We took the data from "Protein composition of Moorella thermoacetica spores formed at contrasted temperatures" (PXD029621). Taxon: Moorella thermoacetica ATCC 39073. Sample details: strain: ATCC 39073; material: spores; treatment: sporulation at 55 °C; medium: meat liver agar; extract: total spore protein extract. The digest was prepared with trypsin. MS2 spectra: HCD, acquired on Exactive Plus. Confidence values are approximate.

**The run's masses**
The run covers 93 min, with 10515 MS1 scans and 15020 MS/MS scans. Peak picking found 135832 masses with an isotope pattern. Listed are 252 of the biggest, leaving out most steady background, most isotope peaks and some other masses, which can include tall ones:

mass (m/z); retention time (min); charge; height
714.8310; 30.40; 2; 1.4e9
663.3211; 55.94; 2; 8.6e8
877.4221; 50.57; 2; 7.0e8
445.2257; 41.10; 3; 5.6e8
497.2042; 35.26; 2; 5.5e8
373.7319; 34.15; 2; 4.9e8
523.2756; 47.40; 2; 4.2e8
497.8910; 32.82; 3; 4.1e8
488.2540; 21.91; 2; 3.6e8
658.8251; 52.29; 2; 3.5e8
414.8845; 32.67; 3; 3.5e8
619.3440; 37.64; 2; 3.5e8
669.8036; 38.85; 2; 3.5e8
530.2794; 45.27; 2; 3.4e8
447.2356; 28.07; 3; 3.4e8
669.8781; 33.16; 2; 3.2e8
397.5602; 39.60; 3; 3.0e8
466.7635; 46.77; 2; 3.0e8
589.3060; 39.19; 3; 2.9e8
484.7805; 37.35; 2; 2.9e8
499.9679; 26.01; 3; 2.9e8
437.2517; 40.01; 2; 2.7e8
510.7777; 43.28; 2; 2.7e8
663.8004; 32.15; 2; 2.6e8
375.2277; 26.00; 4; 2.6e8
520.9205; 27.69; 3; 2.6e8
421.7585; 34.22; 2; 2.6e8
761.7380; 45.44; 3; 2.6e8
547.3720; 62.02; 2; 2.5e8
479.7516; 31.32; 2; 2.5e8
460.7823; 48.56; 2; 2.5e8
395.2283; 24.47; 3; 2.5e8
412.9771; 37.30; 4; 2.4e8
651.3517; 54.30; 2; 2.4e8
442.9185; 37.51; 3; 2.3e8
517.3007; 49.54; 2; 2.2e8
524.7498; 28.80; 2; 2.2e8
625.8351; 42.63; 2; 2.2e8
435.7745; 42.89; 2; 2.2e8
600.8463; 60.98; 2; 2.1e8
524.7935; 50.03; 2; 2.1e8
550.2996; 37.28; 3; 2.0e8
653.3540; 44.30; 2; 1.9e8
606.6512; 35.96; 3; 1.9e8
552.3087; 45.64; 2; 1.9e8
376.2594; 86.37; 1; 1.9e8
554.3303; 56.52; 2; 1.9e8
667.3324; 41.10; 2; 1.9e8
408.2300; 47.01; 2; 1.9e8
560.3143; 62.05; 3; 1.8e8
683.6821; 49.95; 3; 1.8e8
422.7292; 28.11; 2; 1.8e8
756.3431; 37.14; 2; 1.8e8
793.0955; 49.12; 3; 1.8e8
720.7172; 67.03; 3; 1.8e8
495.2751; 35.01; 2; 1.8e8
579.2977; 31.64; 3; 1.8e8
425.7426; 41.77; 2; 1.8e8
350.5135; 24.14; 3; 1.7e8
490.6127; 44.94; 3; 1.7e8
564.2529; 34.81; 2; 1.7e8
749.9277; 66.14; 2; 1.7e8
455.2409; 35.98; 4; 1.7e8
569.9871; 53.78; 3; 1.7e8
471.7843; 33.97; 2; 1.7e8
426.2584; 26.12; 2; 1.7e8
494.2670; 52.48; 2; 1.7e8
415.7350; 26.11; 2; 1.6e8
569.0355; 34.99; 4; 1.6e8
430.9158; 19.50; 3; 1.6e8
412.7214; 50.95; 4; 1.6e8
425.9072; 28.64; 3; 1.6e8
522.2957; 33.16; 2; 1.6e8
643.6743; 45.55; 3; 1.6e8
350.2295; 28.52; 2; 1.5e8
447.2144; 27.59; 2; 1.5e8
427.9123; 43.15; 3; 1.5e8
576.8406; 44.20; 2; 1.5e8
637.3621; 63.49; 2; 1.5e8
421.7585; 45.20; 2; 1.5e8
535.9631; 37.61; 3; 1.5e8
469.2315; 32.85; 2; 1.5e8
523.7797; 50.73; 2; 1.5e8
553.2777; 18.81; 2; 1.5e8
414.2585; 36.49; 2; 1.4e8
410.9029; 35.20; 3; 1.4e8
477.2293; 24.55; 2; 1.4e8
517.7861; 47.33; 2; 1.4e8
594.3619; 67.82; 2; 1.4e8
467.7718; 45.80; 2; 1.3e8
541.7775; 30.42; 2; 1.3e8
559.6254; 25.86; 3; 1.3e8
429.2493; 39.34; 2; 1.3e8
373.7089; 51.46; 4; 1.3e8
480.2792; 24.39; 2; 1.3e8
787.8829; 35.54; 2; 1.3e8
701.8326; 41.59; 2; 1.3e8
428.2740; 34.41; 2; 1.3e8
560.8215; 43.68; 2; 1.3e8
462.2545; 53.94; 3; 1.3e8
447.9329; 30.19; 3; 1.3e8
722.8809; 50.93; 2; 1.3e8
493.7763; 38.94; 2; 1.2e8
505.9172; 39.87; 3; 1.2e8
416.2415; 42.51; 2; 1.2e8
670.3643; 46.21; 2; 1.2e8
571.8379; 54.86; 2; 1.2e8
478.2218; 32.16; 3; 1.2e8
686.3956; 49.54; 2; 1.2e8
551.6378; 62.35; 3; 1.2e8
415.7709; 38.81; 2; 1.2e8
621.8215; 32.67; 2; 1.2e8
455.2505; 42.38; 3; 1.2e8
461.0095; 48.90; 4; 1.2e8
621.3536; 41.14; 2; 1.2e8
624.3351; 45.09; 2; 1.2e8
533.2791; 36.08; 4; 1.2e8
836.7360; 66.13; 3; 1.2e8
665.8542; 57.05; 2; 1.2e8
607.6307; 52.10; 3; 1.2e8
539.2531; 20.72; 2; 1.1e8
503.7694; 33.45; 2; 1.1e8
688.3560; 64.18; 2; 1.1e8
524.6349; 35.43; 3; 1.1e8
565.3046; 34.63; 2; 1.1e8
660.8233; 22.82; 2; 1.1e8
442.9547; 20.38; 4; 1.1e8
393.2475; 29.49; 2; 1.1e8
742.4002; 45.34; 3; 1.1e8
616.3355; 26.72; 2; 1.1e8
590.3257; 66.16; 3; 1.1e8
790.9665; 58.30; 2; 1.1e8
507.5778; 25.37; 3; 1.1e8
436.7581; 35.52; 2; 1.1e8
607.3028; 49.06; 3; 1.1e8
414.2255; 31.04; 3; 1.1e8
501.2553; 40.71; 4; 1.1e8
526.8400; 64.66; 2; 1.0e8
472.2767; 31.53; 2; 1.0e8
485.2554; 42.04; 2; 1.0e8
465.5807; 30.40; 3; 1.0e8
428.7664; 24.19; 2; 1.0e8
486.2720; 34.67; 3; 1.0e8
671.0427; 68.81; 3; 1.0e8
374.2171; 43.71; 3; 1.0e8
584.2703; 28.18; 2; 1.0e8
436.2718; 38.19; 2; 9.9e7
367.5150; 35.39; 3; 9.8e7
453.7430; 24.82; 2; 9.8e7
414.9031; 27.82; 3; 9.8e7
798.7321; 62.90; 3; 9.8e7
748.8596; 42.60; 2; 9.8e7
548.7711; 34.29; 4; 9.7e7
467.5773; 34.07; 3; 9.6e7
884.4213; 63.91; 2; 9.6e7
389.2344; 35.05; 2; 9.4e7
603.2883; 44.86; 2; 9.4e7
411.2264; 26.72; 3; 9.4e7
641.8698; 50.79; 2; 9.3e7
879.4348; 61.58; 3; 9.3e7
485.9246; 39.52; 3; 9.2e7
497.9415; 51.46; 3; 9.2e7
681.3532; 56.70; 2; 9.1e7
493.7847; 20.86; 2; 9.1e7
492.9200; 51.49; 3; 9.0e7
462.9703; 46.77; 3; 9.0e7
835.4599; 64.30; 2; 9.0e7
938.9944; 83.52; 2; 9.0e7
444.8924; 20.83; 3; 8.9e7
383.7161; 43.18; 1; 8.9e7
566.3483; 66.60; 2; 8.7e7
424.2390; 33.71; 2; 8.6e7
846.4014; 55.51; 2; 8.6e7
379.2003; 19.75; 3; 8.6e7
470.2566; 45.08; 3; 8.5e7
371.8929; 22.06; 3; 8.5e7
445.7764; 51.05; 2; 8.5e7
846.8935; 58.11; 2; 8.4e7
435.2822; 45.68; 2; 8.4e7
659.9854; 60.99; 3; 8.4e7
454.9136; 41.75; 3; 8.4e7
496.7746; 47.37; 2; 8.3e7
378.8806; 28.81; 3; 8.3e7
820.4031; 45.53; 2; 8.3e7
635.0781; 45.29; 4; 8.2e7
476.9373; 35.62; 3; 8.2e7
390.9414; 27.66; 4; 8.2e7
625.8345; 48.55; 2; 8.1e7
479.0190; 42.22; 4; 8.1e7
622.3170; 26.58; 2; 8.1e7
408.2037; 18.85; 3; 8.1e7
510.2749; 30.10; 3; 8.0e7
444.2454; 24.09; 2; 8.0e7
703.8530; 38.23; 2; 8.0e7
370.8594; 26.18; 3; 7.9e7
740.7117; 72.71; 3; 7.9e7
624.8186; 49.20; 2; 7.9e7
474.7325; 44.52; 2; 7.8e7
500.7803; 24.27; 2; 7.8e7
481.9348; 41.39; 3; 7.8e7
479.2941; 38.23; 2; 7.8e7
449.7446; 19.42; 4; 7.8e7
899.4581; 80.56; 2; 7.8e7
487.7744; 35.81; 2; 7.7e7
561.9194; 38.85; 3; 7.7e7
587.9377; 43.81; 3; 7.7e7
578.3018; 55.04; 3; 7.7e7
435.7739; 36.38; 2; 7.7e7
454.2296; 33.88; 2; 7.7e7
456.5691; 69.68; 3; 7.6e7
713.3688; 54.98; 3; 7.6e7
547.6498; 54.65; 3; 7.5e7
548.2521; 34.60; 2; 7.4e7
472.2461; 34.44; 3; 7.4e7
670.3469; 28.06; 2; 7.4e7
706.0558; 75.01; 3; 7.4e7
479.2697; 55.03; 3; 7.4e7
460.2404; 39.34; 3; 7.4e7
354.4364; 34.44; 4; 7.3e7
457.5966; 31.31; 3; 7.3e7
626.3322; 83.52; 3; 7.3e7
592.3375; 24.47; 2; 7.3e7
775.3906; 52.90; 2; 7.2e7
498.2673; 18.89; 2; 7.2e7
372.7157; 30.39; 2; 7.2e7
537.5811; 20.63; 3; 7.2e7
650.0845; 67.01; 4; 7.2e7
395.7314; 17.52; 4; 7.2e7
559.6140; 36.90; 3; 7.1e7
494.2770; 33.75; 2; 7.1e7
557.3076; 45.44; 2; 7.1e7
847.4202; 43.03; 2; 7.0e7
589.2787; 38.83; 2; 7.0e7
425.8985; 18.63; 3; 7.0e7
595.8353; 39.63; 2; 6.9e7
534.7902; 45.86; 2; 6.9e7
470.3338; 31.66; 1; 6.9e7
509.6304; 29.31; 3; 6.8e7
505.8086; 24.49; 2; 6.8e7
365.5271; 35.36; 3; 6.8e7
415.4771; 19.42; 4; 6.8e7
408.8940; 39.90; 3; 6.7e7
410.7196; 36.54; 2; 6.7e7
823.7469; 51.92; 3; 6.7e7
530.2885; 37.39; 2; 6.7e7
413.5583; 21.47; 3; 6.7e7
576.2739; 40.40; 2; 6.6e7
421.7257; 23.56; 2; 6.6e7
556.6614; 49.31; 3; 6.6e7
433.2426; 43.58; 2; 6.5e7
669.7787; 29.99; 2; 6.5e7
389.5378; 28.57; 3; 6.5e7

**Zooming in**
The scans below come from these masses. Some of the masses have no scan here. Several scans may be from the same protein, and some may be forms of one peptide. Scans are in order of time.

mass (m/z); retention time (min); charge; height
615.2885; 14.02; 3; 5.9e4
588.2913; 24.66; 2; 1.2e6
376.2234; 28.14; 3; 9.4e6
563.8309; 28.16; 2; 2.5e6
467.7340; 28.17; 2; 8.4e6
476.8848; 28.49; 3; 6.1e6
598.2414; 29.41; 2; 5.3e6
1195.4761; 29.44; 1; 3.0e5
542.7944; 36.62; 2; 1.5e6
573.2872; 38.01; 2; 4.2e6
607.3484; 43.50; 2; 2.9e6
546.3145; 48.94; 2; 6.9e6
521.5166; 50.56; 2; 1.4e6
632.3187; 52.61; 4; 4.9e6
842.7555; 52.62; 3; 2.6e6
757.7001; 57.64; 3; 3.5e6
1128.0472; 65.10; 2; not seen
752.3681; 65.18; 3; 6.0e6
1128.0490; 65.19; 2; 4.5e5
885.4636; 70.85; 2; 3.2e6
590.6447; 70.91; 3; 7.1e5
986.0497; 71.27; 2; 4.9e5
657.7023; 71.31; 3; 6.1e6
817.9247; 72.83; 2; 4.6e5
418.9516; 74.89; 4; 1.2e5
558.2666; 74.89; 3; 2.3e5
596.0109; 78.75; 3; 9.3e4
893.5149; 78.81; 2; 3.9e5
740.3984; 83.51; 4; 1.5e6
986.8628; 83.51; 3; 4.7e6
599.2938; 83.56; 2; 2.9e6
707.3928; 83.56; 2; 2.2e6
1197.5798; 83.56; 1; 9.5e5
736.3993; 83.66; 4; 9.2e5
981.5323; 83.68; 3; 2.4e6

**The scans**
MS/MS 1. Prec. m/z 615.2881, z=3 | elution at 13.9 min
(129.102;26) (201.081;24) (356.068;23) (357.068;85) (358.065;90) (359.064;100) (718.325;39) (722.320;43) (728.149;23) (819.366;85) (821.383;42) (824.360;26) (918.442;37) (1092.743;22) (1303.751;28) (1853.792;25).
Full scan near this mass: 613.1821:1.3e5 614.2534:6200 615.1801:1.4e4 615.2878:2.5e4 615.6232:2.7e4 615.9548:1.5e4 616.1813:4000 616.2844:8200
Call: none found

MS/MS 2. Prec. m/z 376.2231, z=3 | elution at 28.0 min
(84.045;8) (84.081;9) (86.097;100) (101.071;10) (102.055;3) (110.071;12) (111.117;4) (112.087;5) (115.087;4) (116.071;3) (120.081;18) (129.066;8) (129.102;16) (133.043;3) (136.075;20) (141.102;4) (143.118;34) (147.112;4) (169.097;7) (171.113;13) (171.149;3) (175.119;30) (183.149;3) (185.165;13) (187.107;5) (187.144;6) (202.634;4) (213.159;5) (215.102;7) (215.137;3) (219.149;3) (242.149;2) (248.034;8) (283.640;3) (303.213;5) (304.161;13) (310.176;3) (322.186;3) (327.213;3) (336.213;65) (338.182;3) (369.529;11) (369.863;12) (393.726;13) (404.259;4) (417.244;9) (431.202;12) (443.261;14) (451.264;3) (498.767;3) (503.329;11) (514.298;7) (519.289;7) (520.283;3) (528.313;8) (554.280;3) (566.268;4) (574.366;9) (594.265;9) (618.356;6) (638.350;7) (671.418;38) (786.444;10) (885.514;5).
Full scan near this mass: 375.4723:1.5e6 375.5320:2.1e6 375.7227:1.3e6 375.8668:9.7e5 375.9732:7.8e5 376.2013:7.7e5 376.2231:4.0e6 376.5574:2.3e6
Call: AGIVDPAKVTR
ID confidence: 98%
Interpreted peaks:
86.097  imm(L/I)
336.213  y6^2
671.418  y6
143.118  int(GI-CO)
175.119  y1
443.261  y8^2
393.726  y7^2
185.165  int(IV-CO)
171.113  int(GI)
503.329  y4
101.071  a2
786.444  y7
84.081  imm(K-NH3)
574.366  y5
417.244  b9-H2O^2
528.313  y10^2
129.066  b2
215.102  int(VD)
169.097  int(PA)
112.087  imm(R-NH3)
187.107  int(VD-CO)
213.159  int(IV)
885.514  y8
141.102  int(PA-CO)
242.149  b3

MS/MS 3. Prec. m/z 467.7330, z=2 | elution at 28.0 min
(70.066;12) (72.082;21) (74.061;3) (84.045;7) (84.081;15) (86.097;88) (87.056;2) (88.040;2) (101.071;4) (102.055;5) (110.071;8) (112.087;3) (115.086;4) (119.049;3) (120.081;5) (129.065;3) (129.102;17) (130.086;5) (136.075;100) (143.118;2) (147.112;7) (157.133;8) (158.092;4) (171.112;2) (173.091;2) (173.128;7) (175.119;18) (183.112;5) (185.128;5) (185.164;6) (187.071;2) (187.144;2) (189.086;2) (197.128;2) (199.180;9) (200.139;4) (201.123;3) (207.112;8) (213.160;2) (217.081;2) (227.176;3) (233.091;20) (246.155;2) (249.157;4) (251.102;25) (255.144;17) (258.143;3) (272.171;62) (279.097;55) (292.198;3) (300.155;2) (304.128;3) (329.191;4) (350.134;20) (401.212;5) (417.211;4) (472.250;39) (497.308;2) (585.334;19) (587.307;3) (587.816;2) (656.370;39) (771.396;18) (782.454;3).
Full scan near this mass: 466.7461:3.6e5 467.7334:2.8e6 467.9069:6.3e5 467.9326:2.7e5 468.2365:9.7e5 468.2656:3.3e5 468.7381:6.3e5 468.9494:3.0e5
Call: YDALAEPR
ID confidence: 99%
Interpreted peaks:
136.075  imm(Y)
86.097  imm(L/I)
272.171  y2
279.097  b2
472.250  y4
656.370  y6
251.102  a2
350.134  b3
585.334  y5
175.119  y1
771.396  y7
255.144  y2-NH3
70.066  imm(P)
157.133  int(AL-CO)
84.045  imm(E-H2O)
102.055  imm(E)
185.128  int(AL)
401.212  y3
158.092  y1-NH3
112.087  imm(R-NH3)
300.155  int(DAL)
88.040  imm(D)
187.071  int(DA)

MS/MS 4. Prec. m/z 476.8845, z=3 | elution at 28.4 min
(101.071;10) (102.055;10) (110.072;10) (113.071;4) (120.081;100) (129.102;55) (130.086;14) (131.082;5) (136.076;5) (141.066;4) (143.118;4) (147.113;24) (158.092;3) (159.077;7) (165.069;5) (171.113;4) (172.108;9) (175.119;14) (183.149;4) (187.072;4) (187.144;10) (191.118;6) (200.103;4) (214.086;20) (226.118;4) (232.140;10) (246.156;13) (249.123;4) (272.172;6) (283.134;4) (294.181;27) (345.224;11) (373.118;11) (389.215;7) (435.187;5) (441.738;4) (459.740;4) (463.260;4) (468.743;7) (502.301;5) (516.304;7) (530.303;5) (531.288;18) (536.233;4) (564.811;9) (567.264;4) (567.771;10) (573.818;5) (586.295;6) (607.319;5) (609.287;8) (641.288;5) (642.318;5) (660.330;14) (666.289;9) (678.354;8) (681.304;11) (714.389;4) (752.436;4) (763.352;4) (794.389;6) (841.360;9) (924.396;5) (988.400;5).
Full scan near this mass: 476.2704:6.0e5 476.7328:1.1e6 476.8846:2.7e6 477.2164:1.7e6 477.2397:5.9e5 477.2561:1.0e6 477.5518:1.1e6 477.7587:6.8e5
Call: FM[+15.9949]NRPTPC[+57.0215]DFK
ID confidence: 99%
Interpreted peaks:
120.081  imm(F)
129.102  y1-H2O
294.181  y2
147.113  y1
130.086  y1-NH3
373.118  int(PC[+57.0215]D)
567.771  y9^2
666.289  y5
609.287  y10-CH4SO^2
641.288  y10^2
763.352  b6
283.134  b4^2

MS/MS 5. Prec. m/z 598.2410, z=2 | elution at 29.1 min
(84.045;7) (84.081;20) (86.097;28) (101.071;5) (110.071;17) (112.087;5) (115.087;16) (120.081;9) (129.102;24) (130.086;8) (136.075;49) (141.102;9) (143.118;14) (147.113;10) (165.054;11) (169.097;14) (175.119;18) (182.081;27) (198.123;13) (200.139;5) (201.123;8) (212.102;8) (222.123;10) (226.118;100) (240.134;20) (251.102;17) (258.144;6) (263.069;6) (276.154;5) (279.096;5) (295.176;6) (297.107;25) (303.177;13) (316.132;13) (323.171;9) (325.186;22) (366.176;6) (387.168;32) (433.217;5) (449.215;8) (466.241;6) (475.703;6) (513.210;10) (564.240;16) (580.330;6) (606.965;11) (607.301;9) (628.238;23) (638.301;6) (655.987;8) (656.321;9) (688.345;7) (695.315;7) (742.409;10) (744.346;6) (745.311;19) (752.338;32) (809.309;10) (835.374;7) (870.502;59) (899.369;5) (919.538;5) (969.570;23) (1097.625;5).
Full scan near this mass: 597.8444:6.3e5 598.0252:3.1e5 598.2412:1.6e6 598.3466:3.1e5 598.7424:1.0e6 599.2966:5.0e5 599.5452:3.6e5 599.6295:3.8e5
Call: APAM[+15.9949]PPGGGM[+15.9949]DY
ID confidence: 99%
Interpreted peaks:
136.075  imm(Y)
752.338  b9
387.168  b4
182.081  y1
297.107  y2
240.134  b3
745.311  y8-CH4SO
169.097  b2
316.132  int(PAM[+15.9949])
513.210  int(PPGGGM[+15.9949])
809.309  y8
222.123  b3-H2O
323.171  b4-CH4SO
141.102  a2
212.102  int(PGG)
695.315  b8
835.374  b10-CH4SO
638.301  b7
366.176  int(PPGGG)
279.096  y2-H2O
899.369  b10

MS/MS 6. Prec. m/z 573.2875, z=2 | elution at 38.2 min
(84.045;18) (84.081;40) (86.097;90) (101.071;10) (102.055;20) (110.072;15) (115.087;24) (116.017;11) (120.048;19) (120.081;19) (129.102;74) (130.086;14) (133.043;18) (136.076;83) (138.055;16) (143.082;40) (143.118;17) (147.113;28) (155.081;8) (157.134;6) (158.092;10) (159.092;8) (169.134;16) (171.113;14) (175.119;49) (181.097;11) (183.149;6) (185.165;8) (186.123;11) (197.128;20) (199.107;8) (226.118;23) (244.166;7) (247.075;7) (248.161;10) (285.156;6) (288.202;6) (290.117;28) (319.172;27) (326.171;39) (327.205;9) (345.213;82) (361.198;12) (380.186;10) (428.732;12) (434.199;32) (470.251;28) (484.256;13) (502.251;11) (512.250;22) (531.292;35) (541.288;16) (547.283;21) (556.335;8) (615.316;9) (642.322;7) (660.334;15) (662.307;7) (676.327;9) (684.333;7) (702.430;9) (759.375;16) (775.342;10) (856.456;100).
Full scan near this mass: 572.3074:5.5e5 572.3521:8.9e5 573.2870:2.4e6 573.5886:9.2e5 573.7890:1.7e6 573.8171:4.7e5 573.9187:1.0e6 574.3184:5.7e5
Call: AAM[+15.9949]PVEWPTK
ID confidence: 99%
Interpreted peaks:
856.456  y7
345.213  y3
129.102  y1-H2O
84.081  imm(K-NH3)
143.082  b2
326.171  int(PVE)
531.292  y4
147.113  y1
470.251  y8-CH4SO^2
290.117  b3
115.087  a2
226.118  b3-CH4SO
512.250  int(PVEW)
102.055  imm(E)
84.045  imm(E-H2O)
541.288  prec-CH4SO^2
660.334  y5
130.086  y1-NH3
428.732  y7^2
502.251  y8^2
248.161  y2
327.205  y3-H2O
159.092  imm(W)
642.322  y5-H2O

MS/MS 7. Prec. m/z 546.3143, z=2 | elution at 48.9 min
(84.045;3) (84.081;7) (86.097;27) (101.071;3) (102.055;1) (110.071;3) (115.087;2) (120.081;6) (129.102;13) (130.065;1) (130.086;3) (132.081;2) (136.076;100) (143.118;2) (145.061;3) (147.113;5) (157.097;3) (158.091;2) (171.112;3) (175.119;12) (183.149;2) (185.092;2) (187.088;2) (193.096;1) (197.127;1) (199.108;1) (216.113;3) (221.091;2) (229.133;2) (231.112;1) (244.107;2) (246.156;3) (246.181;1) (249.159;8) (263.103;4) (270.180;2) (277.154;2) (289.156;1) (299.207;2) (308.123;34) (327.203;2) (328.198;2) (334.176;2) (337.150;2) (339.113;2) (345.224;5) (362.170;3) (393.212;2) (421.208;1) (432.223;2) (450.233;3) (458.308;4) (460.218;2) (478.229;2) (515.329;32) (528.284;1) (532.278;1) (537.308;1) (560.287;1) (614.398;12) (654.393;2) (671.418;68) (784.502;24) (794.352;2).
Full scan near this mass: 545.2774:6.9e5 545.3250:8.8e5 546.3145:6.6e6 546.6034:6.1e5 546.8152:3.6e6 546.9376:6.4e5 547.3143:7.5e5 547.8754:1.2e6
Call: SGYLGVGIVAR
ID confidence: 99%
Interpreted peaks:
136.076  imm(Y)
671.418  y7
308.123  b3
515.329  y5
86.097  imm(L/I)
784.502  y8
129.102  int(GV-CO)
614.398  y6
175.119  y1
249.159  int(YL-CO)
345.224  y3
458.308  y4
157.097  int(GV)
145.061  b2
450.233  a5
246.156  y2
171.112  int(LG)
277.154  int(YL)
478.229  b5
328.198  y3-NH3
460.218  b5-H2O
143.118  int(LG-CO)
393.212  a4
270.180  int(LGV)
654.393  y7-NH3
221.091  int(GY)
334.176  int(GYL)
327.203  int(LGVG)
158.091  y1-NH3
193.096  int(GY-CO)
421.208  b4
537.308  prec-H2O^2

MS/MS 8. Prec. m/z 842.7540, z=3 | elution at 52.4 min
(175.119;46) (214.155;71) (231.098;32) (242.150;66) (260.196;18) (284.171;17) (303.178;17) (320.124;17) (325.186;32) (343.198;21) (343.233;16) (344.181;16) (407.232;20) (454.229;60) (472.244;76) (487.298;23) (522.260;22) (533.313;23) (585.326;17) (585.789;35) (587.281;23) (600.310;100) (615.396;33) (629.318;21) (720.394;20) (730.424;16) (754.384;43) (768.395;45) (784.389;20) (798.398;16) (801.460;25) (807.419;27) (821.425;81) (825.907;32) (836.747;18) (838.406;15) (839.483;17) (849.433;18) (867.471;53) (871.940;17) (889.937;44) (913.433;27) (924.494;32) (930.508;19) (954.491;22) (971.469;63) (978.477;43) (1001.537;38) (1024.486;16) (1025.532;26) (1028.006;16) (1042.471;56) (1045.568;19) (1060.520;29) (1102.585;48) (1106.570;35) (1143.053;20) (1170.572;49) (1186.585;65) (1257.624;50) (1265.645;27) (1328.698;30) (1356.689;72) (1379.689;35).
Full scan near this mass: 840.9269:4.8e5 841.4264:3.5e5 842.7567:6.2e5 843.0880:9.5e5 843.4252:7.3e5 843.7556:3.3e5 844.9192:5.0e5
Call: VRSEQPGIGFDAVKEEYVDM[+15.9949]IK
ID confidence: 99%
Interpreted peaks:
600.310  b5
821.425  prec-CH4SO^3
1356.689  b13
1186.585  b11
454.229  b9-NH3^2
1042.471  y8
867.471  b8
1257.624  b12
1170.572  y9
978.477  y8-CH4SO
754.384  b7
585.789  y9^2
1106.570  y9-CH4SO
924.494  b9
325.186  int(PGIG)
1328.698  a13
1060.520  b19^2
807.419  b15^2
913.433  y7
587.281  int(PGIGFD)
522.260  y4
629.318  b12^2
784.389  y6
720.394  y6-CH4SO
407.232  y3
849.433  y7-CH4SO
836.747  prec-H2O^3
260.196  y2
871.940  b16^2
320.124  int(GFD)
343.233  y3-CH4SO
1028.006  y18^2

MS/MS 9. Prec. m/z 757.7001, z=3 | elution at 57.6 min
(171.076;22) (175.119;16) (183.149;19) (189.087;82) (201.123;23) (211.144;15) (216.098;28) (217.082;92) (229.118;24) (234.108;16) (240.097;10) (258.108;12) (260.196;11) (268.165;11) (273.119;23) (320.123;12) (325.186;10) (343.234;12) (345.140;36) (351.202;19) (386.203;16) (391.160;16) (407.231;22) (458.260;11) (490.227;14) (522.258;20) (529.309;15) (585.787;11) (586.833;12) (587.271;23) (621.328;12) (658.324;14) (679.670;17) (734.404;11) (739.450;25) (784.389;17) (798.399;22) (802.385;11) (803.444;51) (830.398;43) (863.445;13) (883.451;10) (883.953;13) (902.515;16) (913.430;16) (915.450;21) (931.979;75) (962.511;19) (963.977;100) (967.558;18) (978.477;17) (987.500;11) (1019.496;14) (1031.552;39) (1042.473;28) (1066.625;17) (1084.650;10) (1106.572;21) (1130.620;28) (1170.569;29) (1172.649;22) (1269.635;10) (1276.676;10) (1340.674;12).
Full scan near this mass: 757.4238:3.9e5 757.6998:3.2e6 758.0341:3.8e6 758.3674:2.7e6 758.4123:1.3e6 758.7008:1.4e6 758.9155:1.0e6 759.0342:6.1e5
Relative to scan 8, the neutral mass is about 255.16 Da lighter. Recurring here: that scan's y2, y3, y4, y6, y7, y8, y9 and y9^2. Shifted by that mass: scan 8's b5 to 345.140 (b3 here).
Call: SEQPGIGFDAVKEEYVDM[+15.9949]IK
ID confidence: 99%
Interpreted peaks:
963.977  y17^2
217.082  b2
189.087  a2
931.979  y17-CH4SO^2
830.398  y14^2
345.140  b3
1170.569  y9
1042.473  y8
798.399  y14-CH4SO^2
407.231  y3
1106.572  y9-CH4SO
915.450  y16^2
522.258  y4
784.389  y6
978.477  y8-CH4SO
391.160  int(GFDA)
913.430  y7
1019.496  y18-NH3^2
883.953  y16-CH4SO^2+i
621.328  y5
1340.674  y11
320.123  int(GFD)
343.234  y3-CH4SO
585.787  y9^2
458.260  y4-CH4SO
260.196  y2
268.165  int(PGI)
883.451  y16-CH4SO^2
325.186  int(PGIG)
1276.676  y11-CH4SO
1269.635  y10

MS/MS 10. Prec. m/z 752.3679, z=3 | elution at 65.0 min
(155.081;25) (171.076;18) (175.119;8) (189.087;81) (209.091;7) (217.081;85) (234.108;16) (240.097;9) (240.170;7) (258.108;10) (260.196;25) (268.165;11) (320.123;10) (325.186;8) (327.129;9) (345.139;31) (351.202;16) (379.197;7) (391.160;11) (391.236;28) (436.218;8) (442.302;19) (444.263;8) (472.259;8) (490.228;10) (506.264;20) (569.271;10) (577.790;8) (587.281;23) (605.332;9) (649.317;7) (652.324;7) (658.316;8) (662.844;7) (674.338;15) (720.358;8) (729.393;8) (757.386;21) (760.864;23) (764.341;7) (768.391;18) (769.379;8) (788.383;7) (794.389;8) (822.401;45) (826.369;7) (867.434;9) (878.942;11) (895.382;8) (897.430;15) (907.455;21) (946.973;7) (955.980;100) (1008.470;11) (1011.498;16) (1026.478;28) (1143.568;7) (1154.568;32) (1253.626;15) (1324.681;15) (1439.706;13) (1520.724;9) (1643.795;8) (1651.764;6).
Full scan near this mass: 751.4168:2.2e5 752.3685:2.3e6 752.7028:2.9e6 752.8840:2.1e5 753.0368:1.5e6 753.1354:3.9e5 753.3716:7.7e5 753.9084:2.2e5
Against scan 9, the neutral mass is about 16.00 Da lighter. Recurring here: that scan's b2, b3 and y2. Shifted by that mass: scan 9's y3 to 391.236, y4 to 506.264, y5 to 605.332, y6 to 768.391, y7 to 897.430.
Call: SEQPGIGFDAVKEEYVDMIK
ID confidence: 99%
Interpreted peaks:
955.980  y17^2
217.081  b2
189.087  a2
822.401  y14^2
1154.568  y9
345.139  b3
1026.478  y8
391.236  y3
260.196  y2
155.081  int(PG)
587.281  int(PGIGFD)
907.455  y16^2
506.264  y4
768.391  y6
1011.498  y18-NH3^2
1324.681  y11
897.430  y7
1439.706  y12
391.160  int(GFDA)
878.942  y15^2
268.165  int(PGI)
1008.470  y8-H2O
320.123  int(GFD)
258.108  int(EQ)
605.332  y5
240.097  int(EQ-H2O)
327.129  b3-H2O
325.186  int(PGIG)
1643.795  y14
577.790  y9^2
720.358  y12^2
946.973  y17-H2O^2
662.844  y11^2

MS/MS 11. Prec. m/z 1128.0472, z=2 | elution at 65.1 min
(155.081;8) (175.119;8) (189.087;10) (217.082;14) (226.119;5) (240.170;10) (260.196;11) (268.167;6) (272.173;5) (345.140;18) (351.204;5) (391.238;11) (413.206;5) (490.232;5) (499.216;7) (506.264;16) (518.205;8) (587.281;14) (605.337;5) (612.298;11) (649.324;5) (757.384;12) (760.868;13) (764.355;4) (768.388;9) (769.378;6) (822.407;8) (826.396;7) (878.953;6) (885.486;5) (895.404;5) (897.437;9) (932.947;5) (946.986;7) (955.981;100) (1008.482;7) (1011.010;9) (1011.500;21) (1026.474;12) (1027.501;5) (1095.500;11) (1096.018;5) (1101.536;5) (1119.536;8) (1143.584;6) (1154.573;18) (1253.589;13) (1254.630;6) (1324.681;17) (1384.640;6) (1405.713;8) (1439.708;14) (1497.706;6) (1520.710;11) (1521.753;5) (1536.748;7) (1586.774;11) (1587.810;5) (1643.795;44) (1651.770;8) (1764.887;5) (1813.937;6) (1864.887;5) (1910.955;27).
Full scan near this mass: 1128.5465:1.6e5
The same neutral mass as scan 10, at another charge and at about the same time. The peaks in common include that scan's y8, y9, y11, y12, y14, y14^2, y15^2 and y17^2.
Call: SEQPGIGFDAVKEEYVDMIK
ID confidence: 99%
Interpreted peaks:
955.981  y17^2
1643.795  y14
1910.955  y17
1011.500  y18-NH3^2
1154.573  y9
345.140  b3
1324.681  y11
506.264  y4
1439.708  y12
217.082  b2
587.281  int(PGIGFD)
1026.474  y8
391.238  y3
1586.774  y13
260.196  y2
612.298  b6
189.087  a2
1011.010  y18-H2O^2
768.388  y6
897.437  y7
1119.536  prec-NH3^2
822.407  y14^2
155.081  int(PG)
946.986  y17-H2O^2
499.216  b5
1008.482  y8-H2O
878.953  y15^2
268.167  int(PGI)
932.947  b17^2
605.337  y5
1101.536  b11
226.119  int(QP)

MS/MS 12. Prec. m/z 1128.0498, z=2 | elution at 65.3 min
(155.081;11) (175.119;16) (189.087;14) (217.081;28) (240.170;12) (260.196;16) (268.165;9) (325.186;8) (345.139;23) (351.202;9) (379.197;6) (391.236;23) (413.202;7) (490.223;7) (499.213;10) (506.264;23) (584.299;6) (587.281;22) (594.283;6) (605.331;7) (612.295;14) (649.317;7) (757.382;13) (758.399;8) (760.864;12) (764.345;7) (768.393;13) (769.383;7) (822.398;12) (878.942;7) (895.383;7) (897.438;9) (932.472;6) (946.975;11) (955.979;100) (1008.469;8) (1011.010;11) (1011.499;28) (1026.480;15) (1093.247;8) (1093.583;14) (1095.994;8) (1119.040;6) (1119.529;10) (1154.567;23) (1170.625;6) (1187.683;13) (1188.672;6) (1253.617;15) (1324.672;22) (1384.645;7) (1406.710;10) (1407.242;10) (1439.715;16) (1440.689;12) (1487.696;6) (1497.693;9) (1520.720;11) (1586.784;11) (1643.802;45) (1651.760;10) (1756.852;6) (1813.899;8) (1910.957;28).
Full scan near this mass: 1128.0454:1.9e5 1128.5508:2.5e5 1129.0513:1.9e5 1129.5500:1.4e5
Same neutral mass as scan 10, at another charge and at about the same time. The peaks in common include that scan's y8, y9, y11, y12, y14, y14^2, y15^2 and y17^2.
Call: SEQPGIGFDAVKEEYVDMIK
ID confidence: 99%
Interpreted peaks:
955.979  y17^2
1643.802  y14
1011.499  y18-NH3^2
1910.957  y17
217.081  b2
345.139  b3
506.264  y4
391.236  y3
1154.567  y9
587.281  int(PGIGFD)
1324.672  y11
1439.715  y12
260.196  y2
1026.480  y8
189.087  a2
612.295  b6
768.393  y6
822.398  y14^2
1586.784  y13
946.975  y17-H2O^2
1011.010  y18-H2O^2
155.081  int(PG)
1119.529  prec-NH3^2
499.213  b5
897.438  y7
268.165  int(PGI)
1008.469  y8-H2O
325.186  int(PGIG)
1813.899  y16
605.331  y5
878.942  y15^2
594.283  b6-H2O
584.299  a6
1487.696  b14
1119.040  prec-H2O^2

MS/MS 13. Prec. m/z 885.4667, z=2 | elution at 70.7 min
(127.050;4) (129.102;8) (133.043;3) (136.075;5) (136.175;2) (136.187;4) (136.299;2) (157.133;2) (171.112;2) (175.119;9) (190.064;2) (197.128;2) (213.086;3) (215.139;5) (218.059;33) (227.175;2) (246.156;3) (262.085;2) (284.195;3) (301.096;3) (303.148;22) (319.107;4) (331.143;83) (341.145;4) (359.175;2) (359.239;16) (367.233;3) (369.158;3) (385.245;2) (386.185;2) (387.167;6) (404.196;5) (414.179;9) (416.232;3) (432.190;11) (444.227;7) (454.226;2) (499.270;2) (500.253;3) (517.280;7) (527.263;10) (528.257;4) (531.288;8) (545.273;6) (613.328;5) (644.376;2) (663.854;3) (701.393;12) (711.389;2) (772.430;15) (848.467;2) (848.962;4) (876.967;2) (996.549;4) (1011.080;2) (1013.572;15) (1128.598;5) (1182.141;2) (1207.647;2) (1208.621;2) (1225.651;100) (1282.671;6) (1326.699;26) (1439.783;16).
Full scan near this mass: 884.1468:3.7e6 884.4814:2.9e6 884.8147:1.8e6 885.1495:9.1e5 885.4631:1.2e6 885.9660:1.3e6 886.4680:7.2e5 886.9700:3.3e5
Call: C[+57.0215]GILTPDQLAGLGDLAR
ID confidence: 99%
Interpreted peaks:
1225.651  y12
331.143  b3
218.059  b2
1326.699  y13
303.148  a3
1439.783  y14
359.239  y3
1013.572  y10
772.430  y8
701.393  y7
527.263  b5-H2O
175.119  y1
531.288  y5
444.227  b4
517.280  a5
545.273  b5
215.139  int(LT)
613.328  y12^2
1128.598  y11
341.145  int(PDQ)
996.549  y10-NH3
133.043  a1
416.232  a4
213.086  int(PD)
284.195  int(GIL)
663.854  y13^2
246.156  y2
197.128  int(LT-H2O)
644.376  y6
171.112  int(GI)
1208.621  y12-NH3
190.064  a2
454.226  int(PDQL)
711.389  y14-H2O^2
1207.647  y12-H2O
227.175  int(IL)
385.245  int(GILT)

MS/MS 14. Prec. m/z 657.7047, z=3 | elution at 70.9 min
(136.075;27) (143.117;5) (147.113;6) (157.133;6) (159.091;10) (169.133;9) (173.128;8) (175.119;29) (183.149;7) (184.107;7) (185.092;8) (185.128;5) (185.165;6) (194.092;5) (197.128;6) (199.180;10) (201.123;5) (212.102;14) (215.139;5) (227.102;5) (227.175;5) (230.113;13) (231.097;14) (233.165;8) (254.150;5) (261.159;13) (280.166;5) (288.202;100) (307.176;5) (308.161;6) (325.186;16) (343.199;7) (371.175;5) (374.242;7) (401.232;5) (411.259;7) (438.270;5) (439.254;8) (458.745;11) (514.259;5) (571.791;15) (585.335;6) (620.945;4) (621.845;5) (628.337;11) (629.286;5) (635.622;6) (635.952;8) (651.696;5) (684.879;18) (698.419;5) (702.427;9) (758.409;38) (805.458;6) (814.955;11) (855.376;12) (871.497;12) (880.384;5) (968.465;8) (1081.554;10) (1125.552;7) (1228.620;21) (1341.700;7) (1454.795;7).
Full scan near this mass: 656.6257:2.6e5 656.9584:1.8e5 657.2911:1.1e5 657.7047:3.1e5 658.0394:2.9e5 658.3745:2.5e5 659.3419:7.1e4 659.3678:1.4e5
Call: QTLIFIIPEDRLEDLR
ID confidence: 99%
Interpreted peaks:
288.202  y2
758.409  y12^2
175.119  y1
684.879  y11^2
325.186  b3-H2O
571.791  y9^2
212.102  b2-H2O
230.113  b2
261.159  int(IF)
871.497  y14^2
628.337  y10^2
458.745  y7^2
814.955  y13^2
199.180  int(LI-CO)
233.165  int(IF-CO)
439.254  b4-NH3
374.242  int(LIF)
1125.552  y9-NH3
343.199  b3
197.128  int(TL-H2O)
585.335  b5-H2O
651.696  prec-H2O^3
401.232  y6^2
227.102  int(PE)
438.270  b4-H2O
514.259  y4-H2O
227.175  int(LI)
698.419  b6-H2O
215.139  int(TL)

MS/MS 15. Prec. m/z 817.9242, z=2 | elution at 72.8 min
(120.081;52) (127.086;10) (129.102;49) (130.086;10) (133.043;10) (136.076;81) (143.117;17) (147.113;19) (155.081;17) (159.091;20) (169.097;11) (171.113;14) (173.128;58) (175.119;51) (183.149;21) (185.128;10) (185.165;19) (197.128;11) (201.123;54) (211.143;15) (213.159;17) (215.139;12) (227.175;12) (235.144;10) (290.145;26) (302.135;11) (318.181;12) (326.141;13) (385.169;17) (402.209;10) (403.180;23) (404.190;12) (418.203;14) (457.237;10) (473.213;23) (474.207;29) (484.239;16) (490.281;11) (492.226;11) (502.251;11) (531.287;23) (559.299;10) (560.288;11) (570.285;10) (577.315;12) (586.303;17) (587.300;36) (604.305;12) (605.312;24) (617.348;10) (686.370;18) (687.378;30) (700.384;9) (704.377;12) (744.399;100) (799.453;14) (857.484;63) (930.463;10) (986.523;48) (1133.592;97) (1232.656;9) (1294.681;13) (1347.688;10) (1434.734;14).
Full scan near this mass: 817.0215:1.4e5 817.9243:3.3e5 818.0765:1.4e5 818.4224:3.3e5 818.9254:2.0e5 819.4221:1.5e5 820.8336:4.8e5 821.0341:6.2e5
Call: SLSDVFELGGVLQDR
ID confidence: 99%
Interpreted peaks:
744.399  y7
1133.592  y10
857.484  y8
173.128  a2
201.123  b2
120.081  imm(F)
175.119  y1
986.523  y9
687.378  y6
290.145  y2
403.180  b4
531.287  y4
185.165  int(VL-CO)
385.169  b4-H2O
143.117  int(LG-CO)
213.159  int(VL)
484.239  b5-H2O
171.113  int(LG)
418.203  y3
302.135  int(SDV)
502.251  b5
930.463  b9-H2O
1347.688  y12
1232.656  y11

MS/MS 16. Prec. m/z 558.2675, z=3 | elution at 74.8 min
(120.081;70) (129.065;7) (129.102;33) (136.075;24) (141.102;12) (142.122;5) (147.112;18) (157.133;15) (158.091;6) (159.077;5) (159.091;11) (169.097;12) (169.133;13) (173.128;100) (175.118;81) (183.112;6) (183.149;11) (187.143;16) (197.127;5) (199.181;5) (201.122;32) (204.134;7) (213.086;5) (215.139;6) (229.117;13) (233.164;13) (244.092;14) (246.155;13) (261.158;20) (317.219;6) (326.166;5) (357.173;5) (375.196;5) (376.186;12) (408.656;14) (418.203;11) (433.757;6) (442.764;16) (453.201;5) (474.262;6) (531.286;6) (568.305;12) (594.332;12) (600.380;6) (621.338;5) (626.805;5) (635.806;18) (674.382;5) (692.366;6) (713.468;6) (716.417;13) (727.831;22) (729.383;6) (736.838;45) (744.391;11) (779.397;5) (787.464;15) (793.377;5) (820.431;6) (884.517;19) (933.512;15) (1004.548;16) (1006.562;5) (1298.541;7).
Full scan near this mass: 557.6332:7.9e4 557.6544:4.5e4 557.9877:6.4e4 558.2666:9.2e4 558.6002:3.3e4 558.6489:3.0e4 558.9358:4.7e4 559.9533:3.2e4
Against scan 15, the neutral mass is about 37.95 Da heavier. The peaks in common include scan 15's b2, y1, y3, y4 and y7.
Call: SLSDVFELGGVLQDR + a calcium ion in place of two protons (+37.947 Da) (site open)
ID confidence: 90%
Interpreted peaks:
173.128  a2
175.118  y1
120.081  imm(F)
736.838  y13^2
201.122  b2
727.831  y13-H2O^2
635.806  y11^2
244.092  int(QD)
418.203  y3
744.391  y7
531.286  y4
158.091  y1-NH3
183.112  b2-H2O
357.173  int(LQD)
626.805  y11-H2O^2
793.377  y14^2

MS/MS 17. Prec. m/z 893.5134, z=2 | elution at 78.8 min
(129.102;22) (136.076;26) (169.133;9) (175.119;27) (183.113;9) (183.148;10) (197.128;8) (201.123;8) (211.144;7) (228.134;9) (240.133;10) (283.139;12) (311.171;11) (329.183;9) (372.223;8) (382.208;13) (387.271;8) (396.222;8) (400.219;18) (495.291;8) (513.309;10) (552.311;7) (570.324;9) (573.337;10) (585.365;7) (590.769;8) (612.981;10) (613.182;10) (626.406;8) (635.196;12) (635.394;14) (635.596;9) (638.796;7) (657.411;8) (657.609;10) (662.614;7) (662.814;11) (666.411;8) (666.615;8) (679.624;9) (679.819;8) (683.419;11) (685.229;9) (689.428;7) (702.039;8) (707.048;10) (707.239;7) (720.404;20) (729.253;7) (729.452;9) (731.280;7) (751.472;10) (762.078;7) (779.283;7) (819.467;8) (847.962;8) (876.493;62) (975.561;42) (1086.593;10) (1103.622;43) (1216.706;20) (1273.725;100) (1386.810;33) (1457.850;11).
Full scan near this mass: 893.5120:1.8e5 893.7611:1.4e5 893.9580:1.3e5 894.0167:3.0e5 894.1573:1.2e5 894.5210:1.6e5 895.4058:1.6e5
Call: AGVTALGLQVGVFGEIVR
ID confidence: 99%
Interpreted peaks:
1273.725  y12
876.493  y8
1103.622  y10
975.561  y9
1386.810  y13
175.119  y1
1216.706  y11
720.404  y6
400.219  b5
382.208  b5-H2O
1457.850  y14
311.171  b4-H2O
573.337  y5
513.309  b6
1086.593  y10-NH3
570.324  b7
228.134  b3
329.183  b4
183.113  int(VT-H2O)
495.291  b6-H2O
201.123  int(VT)
387.271  y3
819.467  y7
372.223  a5
552.311  y10^2

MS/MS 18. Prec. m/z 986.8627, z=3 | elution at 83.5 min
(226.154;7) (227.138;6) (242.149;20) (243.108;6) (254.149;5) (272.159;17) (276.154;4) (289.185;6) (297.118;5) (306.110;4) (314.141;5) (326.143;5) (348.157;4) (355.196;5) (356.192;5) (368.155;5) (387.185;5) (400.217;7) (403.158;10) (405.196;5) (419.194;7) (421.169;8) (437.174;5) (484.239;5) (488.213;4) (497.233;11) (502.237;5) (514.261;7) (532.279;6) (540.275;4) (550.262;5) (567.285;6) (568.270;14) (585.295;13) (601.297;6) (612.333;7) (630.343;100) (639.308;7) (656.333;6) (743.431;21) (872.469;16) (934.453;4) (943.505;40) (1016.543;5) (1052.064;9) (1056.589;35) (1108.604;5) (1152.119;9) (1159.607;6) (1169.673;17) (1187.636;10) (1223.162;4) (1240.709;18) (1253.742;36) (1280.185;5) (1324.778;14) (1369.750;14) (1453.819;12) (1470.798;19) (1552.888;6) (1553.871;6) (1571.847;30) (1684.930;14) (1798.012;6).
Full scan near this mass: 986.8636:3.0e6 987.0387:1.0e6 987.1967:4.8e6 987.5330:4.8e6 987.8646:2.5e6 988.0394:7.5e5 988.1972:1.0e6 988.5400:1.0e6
Call: SALQNAASIASM[+15.9949]LLTTEAIIAEIPKEEK
ID confidence: 99%
Interpreted peaks:
630.343  y5
943.505  y8
1056.589  y9
1571.847  y14
743.431  y6
242.149  int(LQ)
1470.798  y13
1240.709  y11
272.159  b3
1169.673  y10
872.469  y7
1684.930  y15
568.270  b6-NH3
1369.750  y12
585.295  b6
497.233  b5-NH3
1187.636  y22^2
1152.119  y21^2
1052.064  y19^2
514.261  b5
400.217  b4
612.333  y5-H2O
226.154  int(PK)
419.194  int(IASM[+15.9949])
639.308  b7-NH3
243.108  int(QN)
567.285  b6-H2O
1798.012  y16
656.333  b7
1016.543  y18^2
484.239  int(PKEE)
1280.185  y24^2
405.196  y3
356.192  int(LQN)
355.196  int(PKE)
387.185  y3-H2O
254.149  b3-H2O
1108.604  y20^2
1223.162  y23^2
348.157  int(SM[+15.9949]L)
276.154  y2
306.110  int(ASM[+15.9949])

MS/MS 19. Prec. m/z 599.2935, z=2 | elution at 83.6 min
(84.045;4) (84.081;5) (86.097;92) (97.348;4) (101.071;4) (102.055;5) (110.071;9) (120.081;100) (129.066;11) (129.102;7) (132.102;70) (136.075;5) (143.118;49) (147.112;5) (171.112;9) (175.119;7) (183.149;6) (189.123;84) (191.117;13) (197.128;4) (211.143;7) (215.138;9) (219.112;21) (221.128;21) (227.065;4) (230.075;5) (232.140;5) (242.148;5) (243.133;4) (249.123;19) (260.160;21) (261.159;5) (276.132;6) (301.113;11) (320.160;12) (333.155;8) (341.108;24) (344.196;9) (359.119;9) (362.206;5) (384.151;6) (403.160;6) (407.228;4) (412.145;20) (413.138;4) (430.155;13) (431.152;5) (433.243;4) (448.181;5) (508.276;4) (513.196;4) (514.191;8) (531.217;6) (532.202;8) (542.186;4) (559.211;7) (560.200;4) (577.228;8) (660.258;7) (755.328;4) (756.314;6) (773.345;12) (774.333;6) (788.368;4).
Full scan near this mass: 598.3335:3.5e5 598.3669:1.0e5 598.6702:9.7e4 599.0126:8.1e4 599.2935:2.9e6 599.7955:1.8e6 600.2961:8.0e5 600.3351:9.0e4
Call: EDNAFLTFAGL
ID confidence: 99%
Interpreted peaks:
120.081  imm(F)
86.097  imm(L/I)
189.123  y2
132.102  y1
341.108  b3-H2O
260.160  y3
219.112  int(AF)
221.128  int(TF-CO)
412.145  b4-H2O
249.123  int(TF)
430.155  b4
191.117  int(AF-CO)
773.345  b7-H2O
320.160  int(TFA)
129.066  int(AG)
301.113  int(DNA)
344.196  int(FLT-H2O)
215.138  int(LT)
359.119  b3
171.112  y2-H2O
333.155  int(NAF)
577.228  b5
559.211  b5-H2O
276.132  int(FAG)
774.333  b7-NH3
242.148  y3-H2O
362.206  int(FLT)
261.159  int(FL)
102.055  a1
230.075  int(DN)
448.181  int(DNAF)
407.228  y4
84.045  imm(E-H2O)
433.243  int(AFLT)
197.128  int(LT-H2O)
101.071  int(AG-CO)
560.200  b5-NH3
227.065  b2-H2O
508.276  y5

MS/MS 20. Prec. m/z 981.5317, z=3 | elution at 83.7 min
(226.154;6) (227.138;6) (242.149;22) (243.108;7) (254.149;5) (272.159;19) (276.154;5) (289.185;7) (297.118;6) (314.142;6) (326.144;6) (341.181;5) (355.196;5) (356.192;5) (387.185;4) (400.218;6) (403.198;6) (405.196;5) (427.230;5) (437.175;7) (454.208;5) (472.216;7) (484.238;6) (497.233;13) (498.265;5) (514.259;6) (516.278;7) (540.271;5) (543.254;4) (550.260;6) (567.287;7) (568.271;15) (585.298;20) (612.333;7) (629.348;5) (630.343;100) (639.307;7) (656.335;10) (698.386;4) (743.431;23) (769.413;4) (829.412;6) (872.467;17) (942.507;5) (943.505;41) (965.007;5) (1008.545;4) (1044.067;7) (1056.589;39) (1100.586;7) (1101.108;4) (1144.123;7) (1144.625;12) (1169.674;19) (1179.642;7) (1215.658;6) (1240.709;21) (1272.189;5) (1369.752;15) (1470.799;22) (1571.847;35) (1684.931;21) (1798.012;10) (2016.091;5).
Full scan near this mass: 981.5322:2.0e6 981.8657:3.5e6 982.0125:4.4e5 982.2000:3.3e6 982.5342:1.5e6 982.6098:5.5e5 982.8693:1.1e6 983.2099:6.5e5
Against scan 18, this peptide measures about 15.99 Da lighter. The peaks in common include that scan's y9, y10, y11, y12, y13, y14, y15 and y16. Shifted by that mass, divided by the ion's charge: scan 18's y18^2 to 1008.545, y19^2 to 1044.067, y21^2 to 1144.123, y22^2 to 1179.642, y24^2 to 1272.189.
Call: SALQNAASIASMLLTTEAIIAEIPKEEK
ID confidence: 99%
Interpreted peaks:
630.343  y5
943.505  y8
1056.589  y9
1571.847  y14
743.431  y6
1470.799  y13
242.149  int(LQ)
1240.709  y11
1684.931  y15
585.298  b6
272.159  b3
1169.674  y10
872.467  y7
1369.752  y12
568.271  b6-NH3
497.233  b5-NH3
1144.625  y21^2+i
656.335  b7
1798.012  y16
1044.067  y19^2
243.108  int(QN)
1144.123  y21^2
612.333  y5-H2O
567.287  b6-H2O
1179.642  y22^2
639.307  b7-NH3
400.218  b4
514.259  b5
226.154  int(PK)
314.142  int(QNA)
484.238  int(PKEE)
403.198  int(IASM)
1272.189  y24^2
356.192  int(LQN)
355.196  int(PKE)
276.154  y2
427.230  int(ALQN)
405.196  y3
254.149  b3-H2O
2016.091  y18
1008.545  y18^2
387.185  y3-H2O

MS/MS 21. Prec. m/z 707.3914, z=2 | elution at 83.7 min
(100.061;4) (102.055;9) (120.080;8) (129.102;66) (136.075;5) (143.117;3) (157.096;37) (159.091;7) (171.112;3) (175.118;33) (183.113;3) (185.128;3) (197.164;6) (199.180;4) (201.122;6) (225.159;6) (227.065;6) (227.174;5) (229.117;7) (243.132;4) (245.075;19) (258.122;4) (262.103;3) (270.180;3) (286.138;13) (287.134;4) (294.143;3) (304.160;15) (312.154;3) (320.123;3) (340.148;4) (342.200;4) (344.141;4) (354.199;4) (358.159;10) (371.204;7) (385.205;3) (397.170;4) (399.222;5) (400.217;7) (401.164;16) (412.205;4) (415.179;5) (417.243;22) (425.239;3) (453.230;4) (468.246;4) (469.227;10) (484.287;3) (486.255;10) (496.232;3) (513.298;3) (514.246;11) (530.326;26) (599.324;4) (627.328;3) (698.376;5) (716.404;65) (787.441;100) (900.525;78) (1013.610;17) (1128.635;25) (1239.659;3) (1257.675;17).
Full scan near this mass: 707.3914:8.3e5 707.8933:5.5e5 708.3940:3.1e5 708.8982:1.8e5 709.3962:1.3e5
Call: GVEDLLAWILER
ID confidence: 99%
Interpreted peaks:
787.441  y6
900.525  y7
129.102  a2
716.404  y5
157.096  b2
175.118  y1
530.326  y4
1128.635  y9
417.243  y3
245.075  int(ED)
1257.675  y10
1013.610  y8
401.164  b4
304.160  y2
286.138  b3
514.246  b5
486.255  a5
358.159  int(EDL)
102.055  imm(E)
229.117  int(VE)
159.091  imm(W)
371.204  int(LAW)
400.217  y3-NH3
201.122  int(VE-CO)
227.065  int(ED-H2O)
227.174  int(LL)
342.200  int(DLL)
340.148  int(EDL-H2O)
199.180  int(LL-CO)
243.132  int(LE)
258.122  int(AW)
287.134  y2-NH3
344.141  int(VED)
496.232  b5-H2O
1239.659  b11
484.287  int(LLAW)
627.328  b6
513.298  y4-NH3
185.128  int(LA)

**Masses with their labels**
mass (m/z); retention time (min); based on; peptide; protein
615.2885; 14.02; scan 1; unknown; -
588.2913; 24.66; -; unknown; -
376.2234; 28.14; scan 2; AGIVDPAKVTR; groEL1
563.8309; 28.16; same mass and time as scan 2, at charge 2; AGIVDPAKVTR; groEL1
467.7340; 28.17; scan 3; YDALAEPR; Nitrite and sulphite reductase 4Fe-4S region (Q2RL53)
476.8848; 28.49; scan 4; FM[+15.9949]NRPTPC[+57.0215]DFK; Nitrite and sulphite reductase 4Fe-4S region (Q2RL53)
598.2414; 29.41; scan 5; APAM[+15.9949]PPGGGM[+15.9949]DY; groEL1
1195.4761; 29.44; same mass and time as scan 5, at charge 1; APAM[+15.9949]PPGGGM[+15.9949]DY; groEL1
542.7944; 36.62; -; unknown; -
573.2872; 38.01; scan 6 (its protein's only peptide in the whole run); AAM[+15.9949]PVEWPTK; Sulfate exporter family transporter (Q2RI02) (rests on one peptide)
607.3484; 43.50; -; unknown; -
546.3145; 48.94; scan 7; SGYLGVGIVAR; Nitrite and sulphite reductase 4Fe-4S region (Q2RL53)
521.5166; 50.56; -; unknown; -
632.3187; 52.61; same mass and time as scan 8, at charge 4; VRSEQPGIGFDAVKEEYVDM[+15.9949]IK; groEL1
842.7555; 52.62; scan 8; VRSEQPGIGFDAVKEEYVDM[+15.9949]IK; groEL1
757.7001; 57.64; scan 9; SEQPGIGFDAVKEEYVDM[+15.9949]IK; groEL1
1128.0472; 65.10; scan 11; SEQPGIGFDAVKEEYVDMIK; groEL1
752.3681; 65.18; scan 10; SEQPGIGFDAVKEEYVDMIK; groEL1
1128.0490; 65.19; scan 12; SEQPGIGFDAVKEEYVDMIK; groEL1
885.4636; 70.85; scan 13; C[+57.0215]GILTPDQLAGLGDLAR; Nitrite and sulphite reductase 4Fe-4S region (Q2RL53)
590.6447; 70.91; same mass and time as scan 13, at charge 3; C[+57.0215]GILTPDQLAGLGDLAR; Nitrite and sulphite reductase 4Fe-4S region (Q2RL53)
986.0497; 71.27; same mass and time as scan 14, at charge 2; QTLIFIIPEDRLEDLR; Nitrite and sulphite reductase 4Fe-4S region (Q2RL53)
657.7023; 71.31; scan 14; QTLIFIIPEDRLEDLR; Nitrite and sulphite reductase 4Fe-4S region (Q2RL53)
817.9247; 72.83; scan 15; SLSDVFELGGVLQDR; Nitrite and sulphite reductase 4Fe-4S region (Q2RL53)
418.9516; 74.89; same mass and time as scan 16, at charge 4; SLSDVFELGGVLQDR + a calcium ion in place of two protons (+37.947 Da) (site open); Nitrite and sulphite reductase 4Fe-4S region (Q2RL53)
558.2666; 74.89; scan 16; SLSDVFELGGVLQDR + a calcium ion in place of two protons (+37.947 Da) (site open); Nitrite and sulphite reductase 4Fe-4S region (Q2RL53)
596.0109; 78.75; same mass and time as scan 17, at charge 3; AGVTALGLQVGVFGEIVR; Nitrite and sulphite reductase 4Fe-4S region (Q2RL53)
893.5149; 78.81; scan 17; AGVTALGLQVGVFGEIVR; Nitrite and sulphite reductase 4Fe-4S region (Q2RL53)
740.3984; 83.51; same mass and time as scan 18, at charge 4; SALQNAASIASM[+15.9949]LLTTEAIIAEIPKEEK; groEL1
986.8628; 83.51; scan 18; SALQNAASIASM[+15.9949]LLTTEAIIAEIPKEEK; groEL1
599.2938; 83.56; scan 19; EDNAFLTFAGL; Nitrite and sulphite reductase 4Fe-4S region (Q2RL53)
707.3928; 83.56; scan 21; GVEDLLAWILER; Nitrite and sulphite reductase 4Fe-4S region (Q2RL53)
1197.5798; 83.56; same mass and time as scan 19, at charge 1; EDNAFLTFAGL; Nitrite and sulphite reductase 4Fe-4S region (Q2RL53)
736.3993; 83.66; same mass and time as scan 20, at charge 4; SALQNAASIASMLLTTEAIIAEIPKEEK; groEL1
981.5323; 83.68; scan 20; SALQNAASIASMLLTTEAIIAEIPKEEK; groEL1

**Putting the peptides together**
- Scans 2, 5, 8, 9, 10, 11, 12, 18 and 20: 5 peptides of Chaperonin GroEL 1 (groEL1, Q2RL13). These scans cover residues 467-539 of its 539 residues.
- Scans 3, 4, 7, 13, 14, 15, 16, 17, 19 and 21: 9 peptides of Nitrite and sulphite reductase 4Fe-4S region (Moth_0506, Q2RL53). These scans cover residues 10-37, 50-83, 98-123, 178-197 and 226-236 of its 236 residues.